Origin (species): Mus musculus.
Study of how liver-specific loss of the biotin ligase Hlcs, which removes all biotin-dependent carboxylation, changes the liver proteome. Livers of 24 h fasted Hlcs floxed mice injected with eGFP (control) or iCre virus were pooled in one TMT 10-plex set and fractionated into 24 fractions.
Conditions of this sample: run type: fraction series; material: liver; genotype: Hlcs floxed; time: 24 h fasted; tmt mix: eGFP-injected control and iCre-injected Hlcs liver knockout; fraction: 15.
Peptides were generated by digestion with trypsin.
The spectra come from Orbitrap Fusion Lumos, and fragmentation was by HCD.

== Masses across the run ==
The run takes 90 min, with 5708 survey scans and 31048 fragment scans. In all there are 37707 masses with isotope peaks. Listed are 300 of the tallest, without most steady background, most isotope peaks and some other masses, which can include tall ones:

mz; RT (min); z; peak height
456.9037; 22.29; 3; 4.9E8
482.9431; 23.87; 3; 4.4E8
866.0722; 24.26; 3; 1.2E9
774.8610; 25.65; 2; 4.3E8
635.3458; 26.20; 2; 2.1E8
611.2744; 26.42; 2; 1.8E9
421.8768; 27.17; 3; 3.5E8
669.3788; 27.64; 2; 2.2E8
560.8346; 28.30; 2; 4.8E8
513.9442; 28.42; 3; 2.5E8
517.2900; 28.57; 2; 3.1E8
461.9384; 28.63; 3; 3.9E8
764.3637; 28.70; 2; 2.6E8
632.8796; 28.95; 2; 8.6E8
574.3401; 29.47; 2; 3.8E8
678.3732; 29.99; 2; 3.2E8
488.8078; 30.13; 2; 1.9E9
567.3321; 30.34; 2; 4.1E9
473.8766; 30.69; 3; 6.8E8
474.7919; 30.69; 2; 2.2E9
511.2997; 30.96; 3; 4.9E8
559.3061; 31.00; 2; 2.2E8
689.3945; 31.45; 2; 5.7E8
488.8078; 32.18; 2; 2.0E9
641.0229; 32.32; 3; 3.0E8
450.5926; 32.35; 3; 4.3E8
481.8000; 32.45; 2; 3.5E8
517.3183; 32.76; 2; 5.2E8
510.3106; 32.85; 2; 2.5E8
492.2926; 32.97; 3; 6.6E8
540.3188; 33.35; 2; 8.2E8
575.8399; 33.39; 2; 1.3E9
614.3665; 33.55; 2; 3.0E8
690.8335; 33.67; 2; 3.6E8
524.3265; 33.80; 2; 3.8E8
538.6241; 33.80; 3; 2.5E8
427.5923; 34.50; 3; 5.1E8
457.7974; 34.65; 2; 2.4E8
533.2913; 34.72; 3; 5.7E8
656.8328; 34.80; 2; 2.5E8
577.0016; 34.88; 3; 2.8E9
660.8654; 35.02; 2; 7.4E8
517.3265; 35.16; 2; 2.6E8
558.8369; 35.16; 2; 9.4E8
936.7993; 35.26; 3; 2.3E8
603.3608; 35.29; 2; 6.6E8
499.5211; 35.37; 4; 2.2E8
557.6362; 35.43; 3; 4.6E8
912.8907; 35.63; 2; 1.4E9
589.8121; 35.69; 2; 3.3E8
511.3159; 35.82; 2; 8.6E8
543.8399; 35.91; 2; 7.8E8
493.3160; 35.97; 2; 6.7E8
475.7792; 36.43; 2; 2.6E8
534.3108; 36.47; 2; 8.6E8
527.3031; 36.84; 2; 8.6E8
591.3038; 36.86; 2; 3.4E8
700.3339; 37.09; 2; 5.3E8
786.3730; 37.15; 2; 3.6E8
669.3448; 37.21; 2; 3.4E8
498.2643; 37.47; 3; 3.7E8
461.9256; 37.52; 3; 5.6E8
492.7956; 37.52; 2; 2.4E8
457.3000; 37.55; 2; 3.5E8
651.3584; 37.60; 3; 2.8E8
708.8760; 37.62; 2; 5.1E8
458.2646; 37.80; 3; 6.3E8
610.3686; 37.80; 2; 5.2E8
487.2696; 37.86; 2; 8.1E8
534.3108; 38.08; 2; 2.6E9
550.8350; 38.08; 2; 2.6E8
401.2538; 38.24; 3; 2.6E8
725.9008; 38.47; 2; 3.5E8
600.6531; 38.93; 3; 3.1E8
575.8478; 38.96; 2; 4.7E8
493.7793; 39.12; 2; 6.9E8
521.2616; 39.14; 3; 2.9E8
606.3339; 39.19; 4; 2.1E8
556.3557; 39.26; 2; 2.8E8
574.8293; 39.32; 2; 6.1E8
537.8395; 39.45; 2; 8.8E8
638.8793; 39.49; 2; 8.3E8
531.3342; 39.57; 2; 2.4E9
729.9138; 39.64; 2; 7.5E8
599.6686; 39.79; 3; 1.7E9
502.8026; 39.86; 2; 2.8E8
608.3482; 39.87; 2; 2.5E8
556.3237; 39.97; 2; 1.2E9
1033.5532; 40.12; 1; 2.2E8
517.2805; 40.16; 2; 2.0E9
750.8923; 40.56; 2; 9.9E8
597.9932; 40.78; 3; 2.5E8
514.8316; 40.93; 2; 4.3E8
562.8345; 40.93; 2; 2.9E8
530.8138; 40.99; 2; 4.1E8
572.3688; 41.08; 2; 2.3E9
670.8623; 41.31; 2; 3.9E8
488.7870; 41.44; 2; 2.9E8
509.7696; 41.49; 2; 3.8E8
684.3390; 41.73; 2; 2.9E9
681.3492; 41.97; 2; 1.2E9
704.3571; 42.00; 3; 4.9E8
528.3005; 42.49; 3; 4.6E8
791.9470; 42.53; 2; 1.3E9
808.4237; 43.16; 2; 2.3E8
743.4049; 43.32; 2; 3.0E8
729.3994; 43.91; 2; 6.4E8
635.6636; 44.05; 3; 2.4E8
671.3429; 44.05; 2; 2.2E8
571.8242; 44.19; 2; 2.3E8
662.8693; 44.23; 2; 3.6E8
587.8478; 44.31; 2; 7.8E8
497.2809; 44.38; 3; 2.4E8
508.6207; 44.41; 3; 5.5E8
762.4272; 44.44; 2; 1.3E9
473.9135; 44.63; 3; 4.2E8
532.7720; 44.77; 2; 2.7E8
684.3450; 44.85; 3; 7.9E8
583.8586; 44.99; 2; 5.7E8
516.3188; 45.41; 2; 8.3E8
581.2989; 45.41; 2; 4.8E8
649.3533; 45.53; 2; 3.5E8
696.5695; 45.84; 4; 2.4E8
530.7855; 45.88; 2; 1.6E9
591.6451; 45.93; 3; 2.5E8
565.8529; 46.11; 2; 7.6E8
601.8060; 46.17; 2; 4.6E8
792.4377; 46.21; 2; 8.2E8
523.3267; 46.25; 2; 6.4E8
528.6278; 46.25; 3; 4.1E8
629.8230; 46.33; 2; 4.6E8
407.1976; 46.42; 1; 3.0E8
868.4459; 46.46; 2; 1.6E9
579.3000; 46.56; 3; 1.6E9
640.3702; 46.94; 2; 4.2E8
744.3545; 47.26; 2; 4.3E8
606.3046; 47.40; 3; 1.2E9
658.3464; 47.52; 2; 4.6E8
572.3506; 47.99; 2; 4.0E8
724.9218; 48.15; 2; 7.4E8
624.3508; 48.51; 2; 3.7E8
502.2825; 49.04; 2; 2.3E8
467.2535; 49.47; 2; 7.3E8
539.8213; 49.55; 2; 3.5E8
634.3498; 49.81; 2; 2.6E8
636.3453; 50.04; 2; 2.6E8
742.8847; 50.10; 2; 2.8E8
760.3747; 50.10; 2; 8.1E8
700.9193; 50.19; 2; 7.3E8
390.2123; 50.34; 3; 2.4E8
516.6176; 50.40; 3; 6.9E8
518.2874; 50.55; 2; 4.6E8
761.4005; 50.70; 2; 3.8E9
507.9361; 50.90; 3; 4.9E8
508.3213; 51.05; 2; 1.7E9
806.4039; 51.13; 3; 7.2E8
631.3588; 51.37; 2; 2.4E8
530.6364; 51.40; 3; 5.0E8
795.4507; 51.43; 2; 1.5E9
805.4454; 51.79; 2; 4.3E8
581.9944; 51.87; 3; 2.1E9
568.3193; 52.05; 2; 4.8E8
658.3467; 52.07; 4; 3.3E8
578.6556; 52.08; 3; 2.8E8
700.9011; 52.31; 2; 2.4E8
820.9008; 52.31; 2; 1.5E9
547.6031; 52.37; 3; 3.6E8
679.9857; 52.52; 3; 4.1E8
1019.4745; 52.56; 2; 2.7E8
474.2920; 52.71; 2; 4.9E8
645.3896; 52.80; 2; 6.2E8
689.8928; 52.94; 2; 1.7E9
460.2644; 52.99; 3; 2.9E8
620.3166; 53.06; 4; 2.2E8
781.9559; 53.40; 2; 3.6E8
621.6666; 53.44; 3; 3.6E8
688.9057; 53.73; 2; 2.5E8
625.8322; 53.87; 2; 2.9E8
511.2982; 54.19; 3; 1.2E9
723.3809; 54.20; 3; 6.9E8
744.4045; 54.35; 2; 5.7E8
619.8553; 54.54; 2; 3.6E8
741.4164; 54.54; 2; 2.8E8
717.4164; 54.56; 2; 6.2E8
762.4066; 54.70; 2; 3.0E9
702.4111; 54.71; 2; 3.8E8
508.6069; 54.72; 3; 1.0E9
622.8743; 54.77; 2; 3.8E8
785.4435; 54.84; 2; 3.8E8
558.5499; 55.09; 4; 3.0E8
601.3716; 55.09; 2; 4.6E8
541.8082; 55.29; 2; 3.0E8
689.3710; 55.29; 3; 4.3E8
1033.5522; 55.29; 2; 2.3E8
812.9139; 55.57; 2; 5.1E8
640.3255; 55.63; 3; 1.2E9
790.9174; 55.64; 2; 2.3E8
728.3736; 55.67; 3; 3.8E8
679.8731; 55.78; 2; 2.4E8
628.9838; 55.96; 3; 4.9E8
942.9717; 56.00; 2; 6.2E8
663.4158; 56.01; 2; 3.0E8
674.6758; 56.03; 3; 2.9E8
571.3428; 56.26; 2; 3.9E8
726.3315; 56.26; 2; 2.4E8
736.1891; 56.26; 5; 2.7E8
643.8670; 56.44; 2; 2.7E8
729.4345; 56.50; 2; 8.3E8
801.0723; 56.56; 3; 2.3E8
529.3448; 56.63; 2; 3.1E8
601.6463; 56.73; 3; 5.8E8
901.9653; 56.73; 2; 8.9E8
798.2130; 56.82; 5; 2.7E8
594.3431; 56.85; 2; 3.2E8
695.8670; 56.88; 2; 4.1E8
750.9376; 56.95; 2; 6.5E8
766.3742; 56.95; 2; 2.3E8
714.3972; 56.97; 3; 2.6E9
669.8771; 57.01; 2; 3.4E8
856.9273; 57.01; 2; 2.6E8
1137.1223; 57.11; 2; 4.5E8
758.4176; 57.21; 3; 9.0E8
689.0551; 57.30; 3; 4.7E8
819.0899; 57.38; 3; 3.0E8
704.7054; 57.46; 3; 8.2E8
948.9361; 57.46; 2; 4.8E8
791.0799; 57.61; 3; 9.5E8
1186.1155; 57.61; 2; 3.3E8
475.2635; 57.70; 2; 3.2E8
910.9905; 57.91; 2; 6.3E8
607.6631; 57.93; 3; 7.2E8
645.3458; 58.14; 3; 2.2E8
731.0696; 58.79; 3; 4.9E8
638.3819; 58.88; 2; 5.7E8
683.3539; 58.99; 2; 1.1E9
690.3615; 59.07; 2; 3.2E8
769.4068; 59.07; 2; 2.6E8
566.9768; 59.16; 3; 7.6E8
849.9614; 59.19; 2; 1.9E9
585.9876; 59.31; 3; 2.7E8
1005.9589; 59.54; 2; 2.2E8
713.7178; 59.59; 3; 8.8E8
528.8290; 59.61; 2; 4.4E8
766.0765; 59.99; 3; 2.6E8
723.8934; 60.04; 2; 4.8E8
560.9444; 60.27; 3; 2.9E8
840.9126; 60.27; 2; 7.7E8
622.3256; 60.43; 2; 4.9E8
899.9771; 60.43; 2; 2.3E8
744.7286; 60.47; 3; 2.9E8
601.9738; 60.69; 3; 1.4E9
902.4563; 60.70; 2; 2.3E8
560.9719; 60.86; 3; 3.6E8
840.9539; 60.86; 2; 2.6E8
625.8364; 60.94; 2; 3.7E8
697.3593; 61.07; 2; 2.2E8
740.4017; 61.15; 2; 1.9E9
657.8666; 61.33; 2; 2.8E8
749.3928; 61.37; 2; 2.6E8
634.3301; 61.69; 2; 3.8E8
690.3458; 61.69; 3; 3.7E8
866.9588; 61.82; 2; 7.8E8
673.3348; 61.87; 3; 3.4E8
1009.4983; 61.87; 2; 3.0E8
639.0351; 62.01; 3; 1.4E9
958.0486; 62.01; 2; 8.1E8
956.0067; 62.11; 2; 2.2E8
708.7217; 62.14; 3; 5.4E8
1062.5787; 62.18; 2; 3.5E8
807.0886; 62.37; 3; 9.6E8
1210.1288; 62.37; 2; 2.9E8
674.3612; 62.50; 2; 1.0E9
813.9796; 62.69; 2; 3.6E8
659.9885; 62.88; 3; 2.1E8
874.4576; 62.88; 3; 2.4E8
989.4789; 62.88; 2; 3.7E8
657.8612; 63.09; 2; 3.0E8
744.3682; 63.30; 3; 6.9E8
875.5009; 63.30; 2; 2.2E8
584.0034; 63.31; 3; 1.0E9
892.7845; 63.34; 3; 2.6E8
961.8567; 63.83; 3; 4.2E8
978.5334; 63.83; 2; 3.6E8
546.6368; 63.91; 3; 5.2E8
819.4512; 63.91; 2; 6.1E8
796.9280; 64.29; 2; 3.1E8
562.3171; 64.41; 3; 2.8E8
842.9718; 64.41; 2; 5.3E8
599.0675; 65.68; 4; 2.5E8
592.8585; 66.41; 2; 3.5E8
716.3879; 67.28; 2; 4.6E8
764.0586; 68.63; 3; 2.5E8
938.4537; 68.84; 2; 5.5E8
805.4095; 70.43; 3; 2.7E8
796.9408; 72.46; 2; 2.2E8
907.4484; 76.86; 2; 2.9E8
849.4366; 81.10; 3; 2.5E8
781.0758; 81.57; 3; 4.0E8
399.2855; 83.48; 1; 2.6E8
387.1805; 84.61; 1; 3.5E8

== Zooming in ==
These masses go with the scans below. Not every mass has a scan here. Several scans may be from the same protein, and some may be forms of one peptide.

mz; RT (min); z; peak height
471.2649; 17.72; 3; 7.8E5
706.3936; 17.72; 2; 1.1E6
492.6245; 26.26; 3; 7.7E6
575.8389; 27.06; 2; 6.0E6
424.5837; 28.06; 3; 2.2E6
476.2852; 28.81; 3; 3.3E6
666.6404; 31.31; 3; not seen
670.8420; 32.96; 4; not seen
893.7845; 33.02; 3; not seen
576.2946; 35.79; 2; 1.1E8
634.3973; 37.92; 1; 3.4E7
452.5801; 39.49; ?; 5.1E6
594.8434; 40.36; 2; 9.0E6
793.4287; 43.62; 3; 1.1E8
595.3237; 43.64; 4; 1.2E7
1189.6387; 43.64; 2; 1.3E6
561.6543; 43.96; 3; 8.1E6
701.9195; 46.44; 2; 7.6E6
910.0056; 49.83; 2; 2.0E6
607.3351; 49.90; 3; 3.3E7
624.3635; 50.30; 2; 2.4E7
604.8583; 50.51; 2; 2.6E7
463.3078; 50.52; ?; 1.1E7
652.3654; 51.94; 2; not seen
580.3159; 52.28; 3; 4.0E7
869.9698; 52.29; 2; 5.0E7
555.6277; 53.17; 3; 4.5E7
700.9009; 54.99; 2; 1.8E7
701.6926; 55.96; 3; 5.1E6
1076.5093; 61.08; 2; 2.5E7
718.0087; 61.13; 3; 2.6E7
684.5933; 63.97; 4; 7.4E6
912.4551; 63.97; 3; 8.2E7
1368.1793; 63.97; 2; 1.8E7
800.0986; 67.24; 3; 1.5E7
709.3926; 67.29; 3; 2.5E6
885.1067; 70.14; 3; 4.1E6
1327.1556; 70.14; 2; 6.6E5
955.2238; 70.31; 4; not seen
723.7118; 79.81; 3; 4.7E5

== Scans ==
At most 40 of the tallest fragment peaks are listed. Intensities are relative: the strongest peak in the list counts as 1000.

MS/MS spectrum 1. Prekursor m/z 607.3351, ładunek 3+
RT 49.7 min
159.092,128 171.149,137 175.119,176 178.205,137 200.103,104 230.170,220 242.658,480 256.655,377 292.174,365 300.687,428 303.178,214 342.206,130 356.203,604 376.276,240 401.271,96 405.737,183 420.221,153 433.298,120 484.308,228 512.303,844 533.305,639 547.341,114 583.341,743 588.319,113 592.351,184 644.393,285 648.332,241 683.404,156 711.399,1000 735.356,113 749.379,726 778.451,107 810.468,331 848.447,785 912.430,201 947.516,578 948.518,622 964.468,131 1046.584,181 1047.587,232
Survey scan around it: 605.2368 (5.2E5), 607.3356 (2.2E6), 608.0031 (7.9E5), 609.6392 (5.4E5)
Peptide matches:
- (tmt)-QTEM(ox)VELVPNGK(tmt) picked at isotope +1 | 40%
- (tmt)-QTEM(ox)VELVPN(deam)GK(tmt) | 5%
Either deamidation, or the instrument picked a heavier isotope.
Peak identities (best match):
ion	m/z
cleaved tag	230.17
y1	376.28
y2	433.30
y3	547.34
b3	588.32
y4	644.39
b4	735.36

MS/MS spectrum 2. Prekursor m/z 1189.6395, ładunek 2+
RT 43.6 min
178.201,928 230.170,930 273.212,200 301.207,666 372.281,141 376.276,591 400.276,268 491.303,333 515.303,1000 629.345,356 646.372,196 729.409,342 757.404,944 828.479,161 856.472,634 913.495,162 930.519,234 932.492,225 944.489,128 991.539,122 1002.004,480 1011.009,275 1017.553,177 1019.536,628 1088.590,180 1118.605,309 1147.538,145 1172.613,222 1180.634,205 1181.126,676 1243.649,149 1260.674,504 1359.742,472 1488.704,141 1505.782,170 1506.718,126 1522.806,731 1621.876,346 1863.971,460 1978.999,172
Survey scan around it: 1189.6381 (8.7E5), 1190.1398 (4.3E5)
Peptide matches:
- (tmt)-AVDNQVYVATASPARDDK(tmt) | 99%
Peak identities:
ion	m/z
cleaved tag	230.17
a1	273.21
b1	301.21
a2	372.28
y1	376.28
b2	400.28
y2	491.30
b3	515.30
b4	629.35
a5	729.41
b5	757.40
a6	828.48
b6	856.47
y6-NH3	913.50
y6	930.52
y15²⁺	932.49
b16²⁺	944.49
a7	991.54
b17²⁺	1002.00
y7	1017.55
b7	1019.54
y8	1088.59
b8	1118.61
b9-NH3	1172.61
precursor-H2O²⁺	1180.63
precursor-NH3²⁺	1181.13
y10-NH3	1243.65
y10	1260.67
y11	1359.74
y12-NH3	1505.78
y12	1522.81
y13	1621.88
y15	1863.97
y16	1979.00

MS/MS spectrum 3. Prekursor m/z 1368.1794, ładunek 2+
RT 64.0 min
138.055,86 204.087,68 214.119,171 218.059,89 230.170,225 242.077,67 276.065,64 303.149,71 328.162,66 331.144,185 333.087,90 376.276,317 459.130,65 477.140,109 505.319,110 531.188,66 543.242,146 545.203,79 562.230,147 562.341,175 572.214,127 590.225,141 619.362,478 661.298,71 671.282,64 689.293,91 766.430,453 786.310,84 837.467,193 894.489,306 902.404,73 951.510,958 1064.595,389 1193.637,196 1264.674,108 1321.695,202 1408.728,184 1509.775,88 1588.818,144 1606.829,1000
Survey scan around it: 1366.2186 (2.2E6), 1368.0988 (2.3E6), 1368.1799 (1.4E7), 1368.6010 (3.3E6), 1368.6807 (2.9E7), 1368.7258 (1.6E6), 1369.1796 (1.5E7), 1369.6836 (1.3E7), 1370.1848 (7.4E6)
Peptide matches:
- GSDC(cam)GIVNVNIPTSGAEIGGAFGGEK(tmt) | 99%
Peak identities:
ion	m/z
internal-VN	214.12
internal-C(cam)G	218.06
cleaved tag	230.17
b3-H2O	242.08
internal-DC(cam)	276.07
internal-NVN	328.16
internal-C(cam)GI	331.14
internal-DC(cam)G	333.09
y1	376.28
b5-H2O	459.13
b5	477.14
y2	505.32
internal-PTSGAE	543.24
a6	562.23
y3	562.34
b6-H2O	572.21
b6	590.23
y4	619.36
a7	661.30
b7-H2O	671.28
b7	689.29
y5	766.43
b8-NH3	786.31
y6	837.47
y7	894.49
b9	902.40
y8	951.51
y9	1064.60
y10	1193.64
y11	1264.67
y12	1321.70
y13	1408.73
y14	1509.78
y15-H2O	1588.82
y15	1606.83

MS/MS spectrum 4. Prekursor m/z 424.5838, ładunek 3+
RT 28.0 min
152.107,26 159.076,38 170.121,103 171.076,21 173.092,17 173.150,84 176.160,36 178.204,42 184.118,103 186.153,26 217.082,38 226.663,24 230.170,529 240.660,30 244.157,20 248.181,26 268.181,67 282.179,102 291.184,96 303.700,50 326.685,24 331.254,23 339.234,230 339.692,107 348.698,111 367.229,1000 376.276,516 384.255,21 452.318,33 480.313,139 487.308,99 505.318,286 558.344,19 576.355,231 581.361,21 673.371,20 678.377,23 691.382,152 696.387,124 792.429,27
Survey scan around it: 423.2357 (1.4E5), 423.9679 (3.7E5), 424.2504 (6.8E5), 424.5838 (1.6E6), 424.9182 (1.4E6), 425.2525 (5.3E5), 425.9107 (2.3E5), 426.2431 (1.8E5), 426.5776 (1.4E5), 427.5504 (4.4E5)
Peptide matches:
- (tmt)-ELHSAEK(tmt) | 25%
Peak identities:
ion	m/z
cleaved tag	230.17
y2-H2O²⁺	244.16
b4-H2O²⁺	339.69
b4²⁺	348.70
y1	376.28
y2-H2O	487.31
y2	505.32
y3-H2O	558.34
y3	576.36
a3	581.36
b4-H2O	678.38
b4	696.39

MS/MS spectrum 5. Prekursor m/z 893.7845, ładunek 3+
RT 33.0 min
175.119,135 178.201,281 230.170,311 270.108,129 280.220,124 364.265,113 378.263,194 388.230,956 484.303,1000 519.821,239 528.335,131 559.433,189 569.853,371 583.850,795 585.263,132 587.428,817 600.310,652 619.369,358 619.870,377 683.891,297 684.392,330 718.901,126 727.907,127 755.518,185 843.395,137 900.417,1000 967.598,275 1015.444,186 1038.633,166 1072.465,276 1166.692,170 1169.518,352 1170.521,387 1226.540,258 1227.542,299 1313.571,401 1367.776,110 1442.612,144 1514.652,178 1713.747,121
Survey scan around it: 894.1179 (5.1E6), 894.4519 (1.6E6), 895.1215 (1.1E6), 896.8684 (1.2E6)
Peptide matches:
- (tmt)-K(tmt)PAPDAQAESGPGDGGGEPDGGVR | 99%
Peak identities:
ion	m/z
y1	175.12
cleaved tag	230.17
internal-PGD	270.11
b3²⁺	378.26
y4	388.23
b5²⁺	484.30
b6²⁺	519.82
a1	559.43
b7²⁺	583.85
y13²⁺	585.26
b1	587.43
y6	600.31
b8²⁺	619.37
b8²⁺ M+1	619.87
b9²⁺	683.89
b9²⁺ M+1	684.39
b3	755.52
y9	843.40
y10	900.42
b5	967.60
y11	1015.44
b6	1038.63
y12	1072.47
b7	1166.69
y13	1169.52
y13 M+1	1170.52
y14	1226.54
y14 M+1	1227.54
y15	1313.57
y16	1442.61

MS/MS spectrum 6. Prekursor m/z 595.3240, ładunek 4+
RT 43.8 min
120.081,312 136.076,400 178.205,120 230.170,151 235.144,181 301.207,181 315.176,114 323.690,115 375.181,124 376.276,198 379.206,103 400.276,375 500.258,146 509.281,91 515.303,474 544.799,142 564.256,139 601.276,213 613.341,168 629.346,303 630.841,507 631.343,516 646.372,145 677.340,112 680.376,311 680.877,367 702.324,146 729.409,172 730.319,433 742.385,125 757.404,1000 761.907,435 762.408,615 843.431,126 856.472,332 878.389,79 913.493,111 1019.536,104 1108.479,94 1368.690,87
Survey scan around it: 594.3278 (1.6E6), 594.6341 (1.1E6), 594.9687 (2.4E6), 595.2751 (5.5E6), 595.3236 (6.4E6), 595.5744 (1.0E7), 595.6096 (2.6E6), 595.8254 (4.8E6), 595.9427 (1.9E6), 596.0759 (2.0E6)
The same neutral mass as scan 2, at another charge and at about the same time. The peaks in common include that scan's b1, b2, b3, b4, b5, b6, b7 and y1.
Peptide matches:
- (tmt)-AVDNQVYVATASPARDDK(tmt) | 99%
Peak identities:
ion	m/z
immonium Y	136.08
cleaved tag	230.17
b1	301.21
y1	376.28
b2	400.28
y7²⁺	509.28
b3	515.30
y8²⁺	544.80
b4	629.35
y10²⁺	630.84
y10²⁺ M+1	631.34
y11²⁺	680.38
y11²⁺ M+1	680.88
a5	729.41
b5	757.40
y12²⁺	761.91
y12²⁺ M+1	762.41
b6	856.47
y6-NH3	913.49
b7	1019.54

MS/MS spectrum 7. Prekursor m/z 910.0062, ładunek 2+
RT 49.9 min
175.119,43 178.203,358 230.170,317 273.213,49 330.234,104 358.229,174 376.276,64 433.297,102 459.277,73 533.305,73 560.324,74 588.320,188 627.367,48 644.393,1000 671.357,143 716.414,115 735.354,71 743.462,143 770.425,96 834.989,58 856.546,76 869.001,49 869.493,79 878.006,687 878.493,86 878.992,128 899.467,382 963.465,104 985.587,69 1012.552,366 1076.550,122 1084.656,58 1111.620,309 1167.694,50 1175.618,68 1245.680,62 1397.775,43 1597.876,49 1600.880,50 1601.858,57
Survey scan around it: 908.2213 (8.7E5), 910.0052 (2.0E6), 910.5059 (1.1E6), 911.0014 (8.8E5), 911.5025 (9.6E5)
Peptide matches:
- (tmt)-QTEM(ox)VELVPNGK(tmt) | 99%
Peak identities:
ion	m/z
cleaved tag	230.17
a1	330.23
b1	358.23
y1	376.28
y2	433.30
b2	459.28
a3	560.32
b3	588.32
y4-NH3	627.37
y4	644.39
b4-CH4SO	671.36
b4	735.35
y5	743.46
b5-CH4SO	770.43
y6	856.55
precursor-CH4SO²⁺	878.01
b6-CH4SO	899.47
b6	963.47
y7	985.59
b7-CH4SO	1012.55
b7	1076.55
y8	1084.66
b8-CH4SO	1111.62
y9-CH4SO	1167.69
b8	1175.62
y11-CH4SO	1397.78

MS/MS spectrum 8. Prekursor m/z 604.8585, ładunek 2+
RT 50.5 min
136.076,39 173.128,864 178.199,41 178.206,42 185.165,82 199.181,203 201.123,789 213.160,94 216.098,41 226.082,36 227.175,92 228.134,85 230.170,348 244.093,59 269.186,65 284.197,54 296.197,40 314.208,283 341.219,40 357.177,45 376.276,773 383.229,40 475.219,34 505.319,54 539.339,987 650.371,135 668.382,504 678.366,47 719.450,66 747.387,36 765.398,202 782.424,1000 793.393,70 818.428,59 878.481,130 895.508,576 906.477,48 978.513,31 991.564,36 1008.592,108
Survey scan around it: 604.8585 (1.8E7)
Peptide matches:
- SIILNEYK(tmt) | 99%
Peak identities:
ion	m/z
immonium Y	136.08
a2	173.13
internal-II-CO	199.18
b2	201.12
internal-NE-CO	216.10
internal-NE-H2O	226.08
internal-II	227.18
internal-LN	228.13
cleaved tag	230.17
internal-NE	244.09
b3-H2O	296.20
b3	314.21
internal-ILN	341.22
internal-LNE	357.18
y1	376.28
y2	539.34
y3-H2O	650.37
y3	668.38
y4-NH3	765.40
y4	782.42
y5-NH3	878.48
y5	895.51
y6-NH3	991.56
y6	1008.59

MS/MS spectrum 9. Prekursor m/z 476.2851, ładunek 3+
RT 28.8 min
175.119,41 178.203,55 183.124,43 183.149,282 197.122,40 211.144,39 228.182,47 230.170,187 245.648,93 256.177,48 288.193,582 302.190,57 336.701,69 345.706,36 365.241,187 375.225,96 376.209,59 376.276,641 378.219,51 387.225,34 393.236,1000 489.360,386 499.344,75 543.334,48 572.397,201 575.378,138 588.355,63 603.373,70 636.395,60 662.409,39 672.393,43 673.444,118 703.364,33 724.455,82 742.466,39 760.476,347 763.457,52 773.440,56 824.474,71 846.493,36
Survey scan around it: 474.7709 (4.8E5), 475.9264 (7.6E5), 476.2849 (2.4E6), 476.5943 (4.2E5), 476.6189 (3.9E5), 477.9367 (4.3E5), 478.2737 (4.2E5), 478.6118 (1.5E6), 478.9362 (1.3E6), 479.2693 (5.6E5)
Peptide matches:
- RVHPISTM(ox)IK(tmt) | 99%
Peak identities:
ion	m/z
internal-PI-CO	183.15
b3²⁺	197.12
internal-PI	211.14
a2	228.18
cleaved tag	230.17
b4²⁺	245.65
b2	256.18
b5²⁺	302.19
b6-H2O²⁺	336.70
b6²⁺	345.71
a3	365.24
b3-H2O	375.23
b3-NH3	376.21
y1	376.28
b7-H2O²⁺	387.23
b3	393.24
y2	489.36
y3-CH4SO	572.40
a5	575.38
b5	603.37
y3	636.40
b6-H2O	672.39
y4-CH4SO	673.44
y5-CH4SO	760.48
b7-H2O	773.44
y5	824.47

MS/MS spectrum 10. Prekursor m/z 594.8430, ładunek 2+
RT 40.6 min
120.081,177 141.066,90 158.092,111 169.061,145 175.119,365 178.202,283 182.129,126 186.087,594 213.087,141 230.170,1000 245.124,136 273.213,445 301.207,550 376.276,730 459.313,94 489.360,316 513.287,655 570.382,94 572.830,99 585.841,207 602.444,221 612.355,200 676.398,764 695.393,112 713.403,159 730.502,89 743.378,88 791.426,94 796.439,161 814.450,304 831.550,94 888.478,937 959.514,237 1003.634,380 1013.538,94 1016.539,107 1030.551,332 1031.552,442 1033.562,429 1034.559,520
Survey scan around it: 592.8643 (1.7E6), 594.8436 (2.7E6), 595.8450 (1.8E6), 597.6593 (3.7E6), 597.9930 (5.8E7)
Peptide matches:
- (tmt)-APDVTTLSR | 99%
Peak identities:
ion	m/z
y1-NH3	158.09
y1	175.12
internal-PD	213.09
cleaved tag	230.17
y2-NH3	245.12
a1	273.21
b1	301.21
b3	513.29
precursor-H2O²⁺	585.84
b4	612.36
y6	676.40
b5-H2O	695.39
b5	713.40
y7	791.43
b6-H2O	796.44
b6	814.45
y8	888.48

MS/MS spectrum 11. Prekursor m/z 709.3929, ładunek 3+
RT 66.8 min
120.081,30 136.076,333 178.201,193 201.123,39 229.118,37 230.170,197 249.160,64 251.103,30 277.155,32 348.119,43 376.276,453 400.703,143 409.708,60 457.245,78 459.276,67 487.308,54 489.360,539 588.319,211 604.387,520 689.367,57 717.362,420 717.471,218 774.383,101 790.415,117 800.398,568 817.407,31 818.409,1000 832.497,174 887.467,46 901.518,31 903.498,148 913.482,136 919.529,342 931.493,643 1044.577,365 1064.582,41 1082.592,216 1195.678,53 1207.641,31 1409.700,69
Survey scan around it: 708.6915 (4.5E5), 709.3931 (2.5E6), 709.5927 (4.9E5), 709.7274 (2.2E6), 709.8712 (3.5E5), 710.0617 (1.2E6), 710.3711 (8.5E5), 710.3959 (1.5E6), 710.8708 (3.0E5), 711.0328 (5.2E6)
Peptide matches:
- (tmt)-AGTEETILYSDIDLK(tmt) | 99%
Peak identities:
ion	m/z
immonium Y	136.08
internal-DI-CO	201.12
internal-DI	229.12
cleaved tag	230.17
internal-LY-CO	249.16
internal-YS	251.10
internal-LY	277.16
y1	376.28
b3	459.28
y2	489.36
b4	588.32
y3	604.39
a5	689.37
b5	717.36
y4	717.47
a6	790.42
b6-H2O	800.40
b6	818.41
y5	832.50
y6-H2O	901.52
a7	903.50
y14²⁺	913.48
y6	919.53
b7	931.49
b8	1044.58
y7-H2O	1064.58
y7	1082.59
y8	1195.68
b9	1207.64
b11	1409.70

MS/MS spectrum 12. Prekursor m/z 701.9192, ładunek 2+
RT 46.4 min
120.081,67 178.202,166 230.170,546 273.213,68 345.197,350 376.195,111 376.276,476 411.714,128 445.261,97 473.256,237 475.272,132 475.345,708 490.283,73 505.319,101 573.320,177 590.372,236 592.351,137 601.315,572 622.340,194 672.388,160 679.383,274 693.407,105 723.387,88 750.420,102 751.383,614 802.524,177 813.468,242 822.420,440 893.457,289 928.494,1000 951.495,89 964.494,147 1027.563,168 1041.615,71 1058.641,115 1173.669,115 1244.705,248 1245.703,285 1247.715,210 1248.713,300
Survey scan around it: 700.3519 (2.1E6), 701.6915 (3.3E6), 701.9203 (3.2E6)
Peptide matches:
- (tmt)-DQQVLDVK(tmt) | 99%
Peak identities:
ion	m/z
cleaved tag	230.17
b1	345.20
y1	376.28
a2	445.26
b2	473.26
y2	475.35
a3	573.32
y3	590.37
b3	601.32
precursor-NH3²⁺	693.41
y5	802.52
b5	813.47
b6	928.49
b7	1027.56
y7-NH3	1041.62
y7	1058.64

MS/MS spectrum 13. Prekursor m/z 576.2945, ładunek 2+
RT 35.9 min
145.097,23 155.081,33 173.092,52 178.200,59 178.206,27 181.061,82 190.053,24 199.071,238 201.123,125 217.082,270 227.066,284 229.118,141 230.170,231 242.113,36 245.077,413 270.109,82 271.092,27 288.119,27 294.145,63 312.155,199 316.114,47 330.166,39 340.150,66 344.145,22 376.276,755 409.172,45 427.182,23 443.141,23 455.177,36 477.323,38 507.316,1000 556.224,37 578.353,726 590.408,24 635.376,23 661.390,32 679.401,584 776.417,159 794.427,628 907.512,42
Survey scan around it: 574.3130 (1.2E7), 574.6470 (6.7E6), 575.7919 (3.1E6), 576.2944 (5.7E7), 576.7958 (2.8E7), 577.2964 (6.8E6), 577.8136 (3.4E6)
Peptide matches:
- EDIDTAMK(tmt) | 99%
Peak identities:
ion	m/z
internal-TA-CO	145.10
internal-TA-H2O	155.08
internal-TA	173.09
internal-DI-CO	201.12
a2	217.08
b2-H2O	227.07
internal-DI	229.12
cleaved tag	230.17
b2	245.08
internal-DTA-H2O	270.11
internal-DTA	288.12
a3	330.17
b3-H2O	340.15
internal-DID	344.15
y1	376.28
b4-H2O	455.18
y2	507.32
b5-H2O	556.22
y3	578.35
y4-H2O	661.39
y4	679.40
y5-H2O	776.42
y5	794.43
y6	907.51

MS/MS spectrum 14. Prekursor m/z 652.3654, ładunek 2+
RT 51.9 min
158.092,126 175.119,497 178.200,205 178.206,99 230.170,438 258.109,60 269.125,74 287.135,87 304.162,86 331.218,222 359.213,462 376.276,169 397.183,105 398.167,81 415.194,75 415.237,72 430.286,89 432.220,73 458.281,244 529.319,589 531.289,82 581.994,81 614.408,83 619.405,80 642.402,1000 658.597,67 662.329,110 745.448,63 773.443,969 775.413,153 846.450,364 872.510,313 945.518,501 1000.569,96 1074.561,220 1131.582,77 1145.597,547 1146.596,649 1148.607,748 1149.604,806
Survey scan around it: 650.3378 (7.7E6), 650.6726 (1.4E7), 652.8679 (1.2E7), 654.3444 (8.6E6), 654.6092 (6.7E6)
Peptide matches:
- (tmt)-EVALMVQER | 99%
Peak identities:
ion	m/z
y1-NH3	158.09
y1	175.12
cleaved tag	230.17
internal-QE	258.11
y2-NH3	287.14
y2	304.16
a1	331.22
b1	359.21
y3-NH3	415.19
internal-VALM	415.24
a2	430.29
y3	432.22
b2	458.28
b3	529.32
y4	531.29
a4	614.41
b4	642.40
y5	662.33
a5	745.45
b5	773.44
y6	775.41
y7	846.45
b6	872.51
y8	945.52
b7	1000.57

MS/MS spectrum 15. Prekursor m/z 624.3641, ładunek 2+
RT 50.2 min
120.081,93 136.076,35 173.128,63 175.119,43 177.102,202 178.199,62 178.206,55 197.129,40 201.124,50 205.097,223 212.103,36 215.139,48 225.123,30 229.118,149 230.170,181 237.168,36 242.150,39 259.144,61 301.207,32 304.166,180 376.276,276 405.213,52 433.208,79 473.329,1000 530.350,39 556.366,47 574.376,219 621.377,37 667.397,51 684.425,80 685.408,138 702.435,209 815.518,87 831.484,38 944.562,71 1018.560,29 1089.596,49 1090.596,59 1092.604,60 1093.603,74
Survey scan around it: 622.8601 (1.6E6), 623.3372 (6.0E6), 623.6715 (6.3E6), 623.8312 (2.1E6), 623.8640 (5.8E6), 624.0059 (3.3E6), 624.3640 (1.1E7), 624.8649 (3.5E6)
Peptide matches:
- GFVEIQTPK(tmt) | 99%
Peak identities:
ion	m/z
immonium F	120.08
a2	177.10
internal-VE-CO	201.12
b2	205.10
internal-VE	229.12
cleaved tag	230.17
internal-IQ	242.15
b3	304.17
y1	376.28
a4	405.21
b4	433.21
y2	473.33
y3-H2O	556.37
y3	574.38
y4-H2O	684.43
y4-NH3	685.41
y4	702.44
y5	815.52
y6	944.56

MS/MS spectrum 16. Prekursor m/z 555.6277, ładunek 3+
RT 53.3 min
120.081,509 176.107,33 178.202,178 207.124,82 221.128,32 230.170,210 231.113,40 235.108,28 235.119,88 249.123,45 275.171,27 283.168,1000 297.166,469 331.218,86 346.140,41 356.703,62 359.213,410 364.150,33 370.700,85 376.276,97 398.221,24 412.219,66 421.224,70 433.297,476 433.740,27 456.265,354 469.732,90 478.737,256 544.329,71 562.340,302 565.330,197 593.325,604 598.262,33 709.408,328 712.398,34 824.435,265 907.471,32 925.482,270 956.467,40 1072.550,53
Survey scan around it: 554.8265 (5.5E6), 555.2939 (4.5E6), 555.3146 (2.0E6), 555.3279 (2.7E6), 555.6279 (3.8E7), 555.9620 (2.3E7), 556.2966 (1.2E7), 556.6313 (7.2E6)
Peptide matches:
- (tmt)-EPHFTDFEGK(tmt) | 99%
Peak identities:
ion	m/z
immonium F	120.08
internal-PH-CO	207.12
internal-FT-CO	221.13
cleaved tag	230.17
internal-FT-H2O	231.11
internal-PH	235.12
internal-FT	249.12
b3²⁺	297.17
a1	331.22
internal-FTD-H2O	346.14
b1	359.21
internal-FTD	364.15
b4²⁺	370.70
y1	376.28
b5-H2O²⁺	412.22
b5²⁺	421.22
y2	433.30
b2	456.27
b6-H2O²⁺	469.73
b6²⁺	478.74
y3-H2O	544.33
y3	562.34
a3	565.33
b3	593.33
internal-PHFTD	598.26
y4	709.41
y5	824.44
y6-H2O	907.47
y6	925.48
b6	956.47
y7	1072.55

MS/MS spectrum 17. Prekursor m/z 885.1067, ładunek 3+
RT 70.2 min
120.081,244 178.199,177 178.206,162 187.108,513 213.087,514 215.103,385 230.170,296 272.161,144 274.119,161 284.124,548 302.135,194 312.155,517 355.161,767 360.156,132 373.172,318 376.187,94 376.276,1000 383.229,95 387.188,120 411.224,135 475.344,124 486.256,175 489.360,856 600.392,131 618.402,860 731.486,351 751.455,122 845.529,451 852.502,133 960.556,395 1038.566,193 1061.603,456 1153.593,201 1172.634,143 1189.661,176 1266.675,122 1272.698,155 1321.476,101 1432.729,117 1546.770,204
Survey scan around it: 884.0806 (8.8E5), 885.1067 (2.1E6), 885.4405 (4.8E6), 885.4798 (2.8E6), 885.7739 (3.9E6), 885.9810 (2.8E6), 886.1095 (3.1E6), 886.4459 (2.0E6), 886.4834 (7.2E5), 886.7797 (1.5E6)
Peptide matches:
- DVSALFPDVVNC(cam)M(ox)QTDNLELK(tmt) | 90%
- DVSALFP(ox)DVVNC(cam)MQTDNLELK(tmt) | 5%
Positional isomers that this scan does not fully resolve.
Peak identities (best match):
ion	m/z
immonium F	120.08
a2	187.11
internal-PD	213.09
b2	215.10
cleaved tag	230.17
internal-SAL	272.16
b3-H2O	284.12
b3	302.14
internal-PDV	312.16
b4-H2O	355.16
internal-FPD	360.16
b4	373.17
y1	376.28
internal-PDVV	411.22
b5	486.26
y2	489.36
y3-H2O	600.39
y3	618.40
y4	731.49
y5	845.53
y6	960.56
y7	1061.60
y8-NH3	1172.63
y8	1189.66
y9-CH4SO	1272.70
y10-CH4SO	1432.73
y11-CH4SO	1546.77

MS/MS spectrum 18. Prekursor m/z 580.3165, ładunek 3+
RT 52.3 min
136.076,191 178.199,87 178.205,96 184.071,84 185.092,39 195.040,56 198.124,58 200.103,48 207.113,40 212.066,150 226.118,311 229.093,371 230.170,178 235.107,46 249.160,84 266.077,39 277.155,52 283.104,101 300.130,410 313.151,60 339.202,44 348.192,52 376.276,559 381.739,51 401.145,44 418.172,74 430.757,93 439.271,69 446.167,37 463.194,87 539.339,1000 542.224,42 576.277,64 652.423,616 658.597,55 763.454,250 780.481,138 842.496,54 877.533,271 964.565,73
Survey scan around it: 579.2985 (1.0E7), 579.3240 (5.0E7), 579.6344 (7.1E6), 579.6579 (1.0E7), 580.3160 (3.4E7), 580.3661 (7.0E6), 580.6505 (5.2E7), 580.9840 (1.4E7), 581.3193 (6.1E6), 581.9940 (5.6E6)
Peptide matches:
- NNAYLAQSPQLYK(tmt) | 99%
Peak identities:
ion	m/z
immonium Y	136.08
internal-SP	185.09
internal-PQ-CO	198.12
internal-AQ	200.10
internal-AY-CO	207.11
b2-NH3	212.07
internal-PQ	226.12
b2	229.09
cleaved tag	230.17
internal-AY	235.11
internal-YL-CO	249.16
internal-YL	277.16
b3-NH3	283.10
b3	300.13
internal-QSP	313.15
internal-PQL	339.20
internal-AYL	348.19
y1	376.28
y5-NH3²⁺	430.76
y5²⁺	439.27
b4-NH3	446.17
b4	463.19
y2	539.34
b5	576.28
y3	652.42
y4-NH3	763.45
y4	780.48
y5	877.53
y6	964.57

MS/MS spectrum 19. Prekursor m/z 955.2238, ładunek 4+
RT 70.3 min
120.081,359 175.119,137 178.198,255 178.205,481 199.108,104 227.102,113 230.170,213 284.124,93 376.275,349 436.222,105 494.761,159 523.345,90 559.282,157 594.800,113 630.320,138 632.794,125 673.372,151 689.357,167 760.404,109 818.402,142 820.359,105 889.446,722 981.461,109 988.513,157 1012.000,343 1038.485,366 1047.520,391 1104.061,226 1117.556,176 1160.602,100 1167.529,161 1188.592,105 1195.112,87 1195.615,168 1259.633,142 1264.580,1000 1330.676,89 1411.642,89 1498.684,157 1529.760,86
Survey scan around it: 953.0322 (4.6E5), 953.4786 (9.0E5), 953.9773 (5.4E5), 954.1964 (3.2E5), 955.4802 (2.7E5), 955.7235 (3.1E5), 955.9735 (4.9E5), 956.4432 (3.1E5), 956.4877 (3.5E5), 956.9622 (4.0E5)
Peptide matches:
- (tmt)-VTAGDSEVEAAAQAAGIHDAILSFPEGYETQVGER | 99%
Peak identities:
ion	m/z
immonium F	120.08
y1	175.12
internal-PE-CO	199.11
internal-PE	227.10
cleaved tag	230.17
internal-PEG	284.12
y11²⁺	632.79
b5	673.37
y6	689.36
b6	760.40
y7	818.40
b7	889.45
y8	981.46
b8	988.51
b19²⁺	1012.00
y9	1038.49
b20²⁺	1047.52
b21²⁺	1104.06
b9	1117.56
b22²⁺	1160.60
y10	1167.53
b10	1188.59
b23-H2O²⁺	1195.11
b23-NH3²⁺	1195.62
b11	1259.63
y11	1264.58
b12	1330.68
y12	1411.64
y13	1498.68
b14	1529.76

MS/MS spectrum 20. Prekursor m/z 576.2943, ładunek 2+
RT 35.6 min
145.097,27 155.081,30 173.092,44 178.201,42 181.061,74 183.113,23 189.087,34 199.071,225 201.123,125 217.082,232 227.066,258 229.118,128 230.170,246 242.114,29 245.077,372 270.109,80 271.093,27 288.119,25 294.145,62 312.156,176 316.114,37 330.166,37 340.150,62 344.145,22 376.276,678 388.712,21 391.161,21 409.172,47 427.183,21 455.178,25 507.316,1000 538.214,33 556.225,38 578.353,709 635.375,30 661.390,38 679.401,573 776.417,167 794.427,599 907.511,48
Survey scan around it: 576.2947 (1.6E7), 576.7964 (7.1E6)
Same precursor as scan 13 and at about the same time. The peaks in common include scan 13's b2, y1, y2, y3, y4, y5 and y6.
Peptide matches:
- EDIDTAMK(tmt) | 99%
Peak identities:
ion	m/z
internal-TA-CO	145.10
internal-TA-H2O	155.08
internal-TA	173.09
internal-DI-CO	201.12
a2	217.08
b2-H2O	227.07
internal-DI	229.12
cleaved tag	230.17
b2	245.08
internal-DTA-H2O	270.11
internal-DTA	288.12
a3	330.17
b3-H2O	340.15
internal-DID	344.15
y1	376.28
y5-H2O²⁺	388.71
b4-H2O	455.18
y2	507.32
b5-H2O	556.23
y3	578.35
y4-H2O	661.39
y4	679.40
y5-H2O	776.42
y5	794.43
y6	907.51

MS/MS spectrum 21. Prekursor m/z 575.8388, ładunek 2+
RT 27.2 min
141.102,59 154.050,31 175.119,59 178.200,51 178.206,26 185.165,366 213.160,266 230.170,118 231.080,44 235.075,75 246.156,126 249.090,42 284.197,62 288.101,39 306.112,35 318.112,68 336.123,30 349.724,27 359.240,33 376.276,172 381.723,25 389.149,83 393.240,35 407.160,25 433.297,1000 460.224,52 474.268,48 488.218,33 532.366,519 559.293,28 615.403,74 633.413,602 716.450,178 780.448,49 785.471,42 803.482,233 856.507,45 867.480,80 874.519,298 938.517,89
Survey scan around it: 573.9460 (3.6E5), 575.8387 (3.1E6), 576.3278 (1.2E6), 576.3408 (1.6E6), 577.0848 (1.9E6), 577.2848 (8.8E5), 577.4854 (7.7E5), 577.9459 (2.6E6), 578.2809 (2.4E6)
Peptide matches:
- VIASM(ox)TVGK(tmt) | 99%
Peak identities:
ion	m/z
a2	185.17
b2	213.16
cleaved tag	230.17
internal-M(ox)T-H2O	231.08
internal-SM(ox)	235.08
internal-M(ox)T	249.09
b3	284.20
internal-ASM(ox)-H2O	288.10
internal-ASM(ox)	306.11
internal-SM(ox)T-H2O	318.11
internal-SM(ox)T	336.12
y1	376.28
y5-H2O²⁺	381.72
internal-ASM(ox)T	407.16
y2	433.30
y3	532.37
y4-H2O	615.40
y4	633.41
y5-CH4SO	716.45
y5	780.45
y6-CH4SO	803.48
y6	867.48
y7-CH4SO	874.52
y7	938.52

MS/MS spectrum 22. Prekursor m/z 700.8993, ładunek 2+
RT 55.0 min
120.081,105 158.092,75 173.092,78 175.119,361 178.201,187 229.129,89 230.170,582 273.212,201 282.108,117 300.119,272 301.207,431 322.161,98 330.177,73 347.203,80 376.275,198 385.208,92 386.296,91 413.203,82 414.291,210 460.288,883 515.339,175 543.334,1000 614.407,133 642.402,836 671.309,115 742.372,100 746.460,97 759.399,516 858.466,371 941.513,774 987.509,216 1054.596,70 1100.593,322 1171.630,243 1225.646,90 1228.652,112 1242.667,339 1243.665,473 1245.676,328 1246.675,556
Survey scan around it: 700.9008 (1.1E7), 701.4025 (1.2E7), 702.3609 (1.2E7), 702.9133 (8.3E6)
Peptide matches:
- (tmt)-ALEVPSDITAR | 99%
Peak identities:
ion	m/z
y1-NH3	158.09
internal-TA	173.09
y1	175.12
y2-NH3	229.13
cleaved tag	230.17
a1	273.21
internal-PSD-H2O	282.11
internal-PSD	300.12
b1	301.21
y3-NH3	330.18
y3	347.20
a2	386.30
internal-EVPS	413.20
b2	414.29
y4	460.29
a3	515.34
b3	543.33
a4	614.41
b4	642.40
y7-NH3	742.37
y7	759.40
y8	858.47
b7	941.51
y9	987.51
b8	1054.60
y10	1100.59

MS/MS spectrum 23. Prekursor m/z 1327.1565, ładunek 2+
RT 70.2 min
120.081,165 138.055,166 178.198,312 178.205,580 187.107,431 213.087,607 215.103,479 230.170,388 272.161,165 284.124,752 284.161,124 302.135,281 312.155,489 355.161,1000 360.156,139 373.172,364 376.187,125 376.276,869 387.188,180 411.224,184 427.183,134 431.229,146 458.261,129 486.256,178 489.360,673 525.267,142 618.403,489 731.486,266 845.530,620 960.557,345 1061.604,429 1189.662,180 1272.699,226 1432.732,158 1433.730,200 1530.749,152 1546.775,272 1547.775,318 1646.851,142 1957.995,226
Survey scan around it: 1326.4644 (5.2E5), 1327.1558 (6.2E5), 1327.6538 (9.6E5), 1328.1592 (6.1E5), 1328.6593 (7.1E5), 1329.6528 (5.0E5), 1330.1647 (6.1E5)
The same neutral mass as scan 17, in a different charge state and at about the same time. Shared peaks include that scan's y1, y2, y3, y4, y5, y6, y7 and y8.
Peptide matches:
- DVSALFPDVVNC(cam)M(ox)QTDNLELK(tmt) | 98%
Peak identities:
ion	m/z
immonium F	120.08
a2	187.11
internal-PD	213.09
b2	215.10
cleaved tag	230.17
internal-SAL	272.16
b3-H2O	284.12
b3	302.14
internal-PDV	312.16
b4-H2O	355.16
internal-FPD	360.16
b4	373.17
y1	376.28
internal-PDVV	411.22
a5	458.26
b5	486.26
y2	489.36
internal-PDVVN	525.27
y3	618.40
y4	731.49
y5	845.53
y6	960.56
y7	1061.60
y8	1189.66
y9-CH4SO	1272.70
y10-CH4SO	1432.73
y10-CH4SO M+1	1433.73
y11-CH4SO	1546.78
y11-CH4SO M+1	1547.78

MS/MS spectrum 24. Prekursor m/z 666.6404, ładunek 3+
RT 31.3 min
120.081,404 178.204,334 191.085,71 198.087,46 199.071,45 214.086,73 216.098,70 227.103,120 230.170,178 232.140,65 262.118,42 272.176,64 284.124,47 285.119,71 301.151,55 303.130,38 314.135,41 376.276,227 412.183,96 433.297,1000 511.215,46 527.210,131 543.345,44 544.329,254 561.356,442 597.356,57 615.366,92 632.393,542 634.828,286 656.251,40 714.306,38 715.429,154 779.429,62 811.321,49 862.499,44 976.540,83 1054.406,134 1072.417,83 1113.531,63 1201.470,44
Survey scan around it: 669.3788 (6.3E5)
Peptide matches:
- QSSPEGQDEGGFM(ox)AQGK(tmt) | 99%
Peak identities:
ion	m/z
immonium F	120.08
b2-H2O	198.09
b2-NH3	199.07
b2	216.10
internal-PE	227.10
cleaved tag	230.17
internal-GGF	262.12
internal-PEG	284.12
b3-H2O	285.12
b3	303.13
internal-SPE	314.14
y1	376.28
internal-PEGQ	412.18
y2	433.30
b5-H2O	511.22
internal-PEGQD	527.21
y3-H2O	543.35
y3-NH3	544.33
y3	561.36
y4-NH3	615.37
y4	632.39
internal-PEGQDE	656.25
b7	714.31
y5-CH4SO	715.43
y5	779.43
b8-H2O	811.32
y6-CH4SO	862.50
y8-CH4SO	976.54
b11-H2O	1054.41
b11	1072.42
b12-H2O	1201.47

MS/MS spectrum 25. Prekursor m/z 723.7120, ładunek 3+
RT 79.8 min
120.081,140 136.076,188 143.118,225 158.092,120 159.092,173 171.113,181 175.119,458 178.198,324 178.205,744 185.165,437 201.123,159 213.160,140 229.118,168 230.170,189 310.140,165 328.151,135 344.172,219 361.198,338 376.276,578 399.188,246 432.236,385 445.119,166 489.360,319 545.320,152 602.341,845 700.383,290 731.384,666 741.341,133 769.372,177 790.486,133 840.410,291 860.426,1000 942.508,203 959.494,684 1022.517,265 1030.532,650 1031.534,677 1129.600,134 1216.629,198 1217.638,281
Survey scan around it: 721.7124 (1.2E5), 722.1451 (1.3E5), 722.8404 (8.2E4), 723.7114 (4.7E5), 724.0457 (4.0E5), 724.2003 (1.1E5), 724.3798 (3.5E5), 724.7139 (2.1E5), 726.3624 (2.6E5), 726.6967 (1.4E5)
Peptide matches:
- VIDNPTEALSVAVEEGLAWR | 99%
Peak identities:
ion	m/z
internal-VA-CO	143.12
y1-NH3	158.09
immonium W	159.09
internal-VA	171.11
y1	175.12
a2	185.17
internal-LS	201.12
b2	213.16
internal-ID	229.12
internal-PTE-H2O	310.14
internal-PTE	328.15
y2-NH3	344.17
y2	361.20
internal-PTEA	399.19
y3	432.24
y4	545.32
y5	602.34
y6	731.38
b7	769.37
b8	840.41
y7	860.43
y8	959.49
b10-H2O	1022.52
y9	1030.53
y9 M+1	1031.53
y10	1129.60
y11	1216.63
y11 M+1	1217.64

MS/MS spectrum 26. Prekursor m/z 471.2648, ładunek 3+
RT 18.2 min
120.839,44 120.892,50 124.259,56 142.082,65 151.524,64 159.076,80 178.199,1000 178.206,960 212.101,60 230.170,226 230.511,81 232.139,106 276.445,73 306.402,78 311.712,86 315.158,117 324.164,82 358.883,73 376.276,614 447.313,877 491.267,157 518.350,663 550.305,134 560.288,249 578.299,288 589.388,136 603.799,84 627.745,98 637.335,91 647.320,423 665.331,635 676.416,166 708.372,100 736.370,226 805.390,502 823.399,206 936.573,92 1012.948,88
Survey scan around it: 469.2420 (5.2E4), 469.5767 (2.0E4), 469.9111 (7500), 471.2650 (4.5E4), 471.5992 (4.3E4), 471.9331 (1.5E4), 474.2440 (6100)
Peptide matches:
- (tmt)-SSSSSASAAAK(tmt) | 99%
Peak identities:
ion	m/z
internal-SA	159.08
cleaved tag	230.17
y1	376.28
y2	447.31
b3	491.27
y3	518.35
a4	550.31
b4-H2O	560.29
b4	578.30
y4	589.39
a5	637.34
b5-H2O	647.32
b5	665.33
y5	676.42
a6	708.37
b6	736.37
b7-H2O	805.39
b7	823.40

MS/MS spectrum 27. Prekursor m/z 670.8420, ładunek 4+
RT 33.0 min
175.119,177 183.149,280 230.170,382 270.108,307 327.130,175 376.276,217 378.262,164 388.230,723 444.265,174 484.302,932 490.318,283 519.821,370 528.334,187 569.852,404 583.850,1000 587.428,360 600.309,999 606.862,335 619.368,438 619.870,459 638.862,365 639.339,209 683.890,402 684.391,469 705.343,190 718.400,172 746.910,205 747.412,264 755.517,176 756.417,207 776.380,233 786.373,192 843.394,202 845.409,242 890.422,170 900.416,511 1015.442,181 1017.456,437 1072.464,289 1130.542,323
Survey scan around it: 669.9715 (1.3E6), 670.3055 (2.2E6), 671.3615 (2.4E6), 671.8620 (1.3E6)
Peptide matches:
- (tmt)-K(tmt)PAPDAQAESGPGDGGGEPDGGVR picked at isotope +1 | 99%
Peak identities:
ion	m/z
y1	175.12
cleaved tag	230.17
internal-PGD	270.11
internal-GPGD	327.13
b3²⁺	378.26
y4	388.23
b5²⁺	484.30
b6²⁺	519.82
b7²⁺	583.85
b1	587.43
y6	600.31
b8²⁺	619.37
b8²⁺ M+1	619.87
b9²⁺	683.89
b9²⁺ M+1	684.39
b10-H2O²⁺	718.40
b11-H2O²⁺	746.91
b11-H2O²⁺ M+1	747.41
b3	755.52
y8	786.37
y9	843.39
y10	900.42
y11	1015.44
y12	1072.46

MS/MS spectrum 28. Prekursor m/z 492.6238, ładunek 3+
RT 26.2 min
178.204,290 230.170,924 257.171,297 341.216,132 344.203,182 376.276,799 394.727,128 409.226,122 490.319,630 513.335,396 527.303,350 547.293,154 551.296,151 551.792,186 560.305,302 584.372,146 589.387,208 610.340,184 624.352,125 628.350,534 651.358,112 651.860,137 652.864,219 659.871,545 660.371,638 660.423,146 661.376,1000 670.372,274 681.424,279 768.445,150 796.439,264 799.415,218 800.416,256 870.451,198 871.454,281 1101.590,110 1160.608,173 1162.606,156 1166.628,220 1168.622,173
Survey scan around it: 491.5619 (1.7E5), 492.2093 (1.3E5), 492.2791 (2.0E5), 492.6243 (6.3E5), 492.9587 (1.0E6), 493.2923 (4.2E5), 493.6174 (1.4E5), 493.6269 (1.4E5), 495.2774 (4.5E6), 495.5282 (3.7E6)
Peptide matches:
- (tmt)-VSRDEAVNK(tmt) | 99%
Peak identities:
ion	m/z
cleaved tag	230.17
b4²⁺	344.20
y1	376.28
y2	490.32
y3	589.39
y4	660.42
b4-NH3	670.37
b5-NH3	799.42
b6-NH3	870.45

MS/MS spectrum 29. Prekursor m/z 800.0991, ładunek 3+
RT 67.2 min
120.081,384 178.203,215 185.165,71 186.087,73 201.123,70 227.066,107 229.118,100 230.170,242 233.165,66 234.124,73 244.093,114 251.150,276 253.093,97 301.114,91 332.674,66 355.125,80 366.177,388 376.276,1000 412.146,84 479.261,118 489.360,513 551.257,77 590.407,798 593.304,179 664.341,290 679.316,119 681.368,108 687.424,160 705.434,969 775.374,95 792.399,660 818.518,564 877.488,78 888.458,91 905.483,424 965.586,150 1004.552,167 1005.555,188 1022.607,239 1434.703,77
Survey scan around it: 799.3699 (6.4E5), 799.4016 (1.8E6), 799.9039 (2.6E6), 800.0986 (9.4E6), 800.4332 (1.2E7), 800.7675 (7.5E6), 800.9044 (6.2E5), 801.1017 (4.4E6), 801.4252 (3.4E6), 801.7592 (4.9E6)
Peptide matches:
- LHDINAQLVEDQGFLDTLK(tmt) | 99%
Peak identities:
ion	m/z
immonium F	120.08
internal-NA	186.09
internal-DI-CO	201.12
internal-DI	229.12
cleaved tag	230.17
internal-DQ	244.09
b2	251.15
internal-HD	253.09
internal-DQG	301.11
b6²⁺	332.67
b3	366.18
y1	376.28
b4	479.26
y2	489.36
y3	590.41
b5	593.30
b6	664.34
y4-H2O	687.42
y4	705.43
b7-NH3	775.37
b7	792.40
y5	818.52
a8	877.49
b8-NH3	888.46
b8	905.48
y6	965.59
b9	1004.55
b9 M+1	1005.56
y7	1022.61

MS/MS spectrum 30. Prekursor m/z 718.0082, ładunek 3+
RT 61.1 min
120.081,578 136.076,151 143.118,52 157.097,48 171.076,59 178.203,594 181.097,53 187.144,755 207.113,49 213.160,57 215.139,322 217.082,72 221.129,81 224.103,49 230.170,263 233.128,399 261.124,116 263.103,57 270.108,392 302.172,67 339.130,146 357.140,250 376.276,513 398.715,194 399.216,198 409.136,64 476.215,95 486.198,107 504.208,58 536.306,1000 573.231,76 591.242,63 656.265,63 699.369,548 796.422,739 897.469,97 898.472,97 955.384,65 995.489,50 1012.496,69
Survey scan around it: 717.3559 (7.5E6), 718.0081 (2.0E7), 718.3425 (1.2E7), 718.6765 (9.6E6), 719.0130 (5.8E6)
Peptide matches:
- TLSPGDSFSTFDTPYC(cam)K(tmt) | 99%
Peak identities:
ion	m/z
immonium F	120.08
immonium Y	136.08
a2	187.14
b2	215.14
internal-DT	217.08
cleaved tag	230.17
internal-PY-CO	233.13
internal-PY	261.12
internal-FD	263.10
internal-PGD	270.11
b3	302.17
internal-SPGD	357.14
y1	376.28
y4²⁺	398.72
y4²⁺ M+1	399.22
internal-PGDSF	504.21
y2	536.31
internal-PGDSFS	591.24
y3	699.37
y4	796.42
y5	897.47
y5 M+1	898.47
y6	1012.50

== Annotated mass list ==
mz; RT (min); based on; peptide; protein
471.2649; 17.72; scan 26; (tmt)-SSSSSASAAAK(tmt); Hadh
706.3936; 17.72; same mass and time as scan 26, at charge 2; (tmt)-SSSSSASAAAK(tmt); Hadh
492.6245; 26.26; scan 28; (tmt)-VSRDEAVNK(tmt); Pnpt1
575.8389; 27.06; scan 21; VIASM(ox)TVGK(tmt); Ap1b1
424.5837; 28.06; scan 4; (tmt)-ELHSAEK(tmt) (only a guess); -
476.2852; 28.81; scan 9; RVHPISTM(ox)IK(tmt); Ldha
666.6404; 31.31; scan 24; QSSPEGQDEGGFM(ox)AQGK(tmt); Pxn
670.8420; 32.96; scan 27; (tmt)-K(tmt)PAPDAQAESGPGDGGGEPDGGVR picked at isotope +1; Larp1
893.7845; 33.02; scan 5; (tmt)-K(tmt)PAPDAQAESGPGDGGGEPDGGVR; Larp1
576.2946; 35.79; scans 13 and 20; EDIDTAMK(tmt); Hadh
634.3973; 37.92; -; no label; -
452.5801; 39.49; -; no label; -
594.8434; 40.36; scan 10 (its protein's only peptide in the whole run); (tmt)-APDVTTLSR; Ncstn (rests on one peptide)
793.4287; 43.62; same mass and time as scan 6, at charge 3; (tmt)-AVDNQVYVATASPARDDK(tmt); Nit2
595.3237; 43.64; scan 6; (tmt)-AVDNQVYVATASPARDDK(tmt); Nit2
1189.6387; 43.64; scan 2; (tmt)-AVDNQVYVATASPARDDK(tmt); Nit2
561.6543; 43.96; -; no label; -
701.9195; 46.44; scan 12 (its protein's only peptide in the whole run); (tmt)-DQQVLDVK(tmt); Uba2 (rests on one peptide)
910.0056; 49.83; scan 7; (tmt)-QTEM(ox)VELVPNGK(tmt); Slc38a3
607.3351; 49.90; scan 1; (tmt)-QTEM(ox)VELVPNGK(tmt) picked at isotope +1 (only a guess); Slc38a3, if the peptide is right
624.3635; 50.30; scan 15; GFVEIQTPK(tmt); Dars1
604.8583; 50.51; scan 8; SIILNEYK(tmt); Pnpt1
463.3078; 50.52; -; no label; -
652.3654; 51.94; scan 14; (tmt)-EVALMVQER; Aldh7a1
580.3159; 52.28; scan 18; NNAYLAQSPQLYK(tmt); Dars1
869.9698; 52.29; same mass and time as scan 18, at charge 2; NNAYLAQSPQLYK(tmt); Dars1
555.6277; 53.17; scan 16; (tmt)-EPHFTDFEGK(tmt); Slc38a3
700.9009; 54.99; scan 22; (tmt)-ALEVPSDITAR; Grb14
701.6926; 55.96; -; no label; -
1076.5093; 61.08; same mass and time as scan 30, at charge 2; TLSPGDSFSTFDTPYC(cam)K(tmt); Nit2
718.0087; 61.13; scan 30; TLSPGDSFSTFDTPYC(cam)K(tmt); Nit2
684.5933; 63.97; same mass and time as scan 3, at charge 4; GSDC(cam)GIVNVNIPTSGAEIGGAFGGEK(tmt); Aldh7a1
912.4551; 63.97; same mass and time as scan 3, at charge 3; GSDC(cam)GIVNVNIPTSGAEIGGAFGGEK(tmt); Aldh7a1
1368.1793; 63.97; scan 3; GSDC(cam)GIVNVNIPTSGAEIGGAFGGEK(tmt); Aldh7a1
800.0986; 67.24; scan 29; LHDINAQLVEDQGFLDTLK(tmt); Ap1b1
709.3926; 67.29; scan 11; (tmt)-AGTEETILYSDIDLK(tmt); Nit2
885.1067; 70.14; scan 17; DVSALFPDVVNC(cam)M(ox)QTDNLELK(tmt) (site uncertain); Ap1b1
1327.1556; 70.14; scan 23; DVSALFPDVVNC(cam)M(ox)QTDNLELK(tmt); Ap1b1
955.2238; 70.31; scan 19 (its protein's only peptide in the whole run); (tmt)-VTAGDSEVEAAAQAAGIHDAILSFPEGYETQVGER; Abcb6 (rests on one peptide)
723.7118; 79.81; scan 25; VIDNPTEALSVAVEEGLAWR; Grb14

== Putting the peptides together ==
- Scans 2, 6, 11 and 30: 3 peptides of Omega-amidase NIT2 (Nit2, Q9JHW2). These scans cover residues 131-147, 196-213 and 235-249 of its 276 residues.
- Scans 3 and 14: 2 peptides of Alpha-aminoadipic semialdehyde dehydrogenase (Aldh7a1, Q9DBF1). These scans cover residues 281-289 and 475-500 of its 539 residues.
- Scans 7 and 16: 2 peptides of Sodium-coupled neutral amino acid transporter 3 (Slc38a3, Q9DCP2). These scans cover residues 6-17 and 55-64 of its 505 residues. Scan 1 may belong here too.
- Scans 8 and 28: 2 peptides of Polyribonucleotide nucleotidyltransferase 1, mitochondrial (Pnpt1, Q8K1R3). These scans cover residues 307-315 and 350-357 of its 783 residues.
- Scans 13, 20 and 26: 2 peptides of Hydroxyacyl-coenzyme A dehydrogenase, mitochondrial (Hadh, Q61425). These scans cover residues 13-23 and 242-249 of its 314 residues.
- Scans 15 and 18: 2 peptides of Aspartate--tRNA ligase, cytoplasmic (Dars1, Q922B2). These scans cover residues 214-222 and 242-254 of its 501 residues.
- Scans 17, 21, 23 and 29: 3 peptides of AP-1 complex subunit beta-1 (Ap1b1, O35643). These scans cover residues 37-66 and 148-166 of its 943 residues.
- Scans 22 and 25: 2 peptides of Growth factor receptor-bound protein 14 (Grb14, Q9JLM9). These scans cover residues 119-129 and 386-405 of its 538 residues.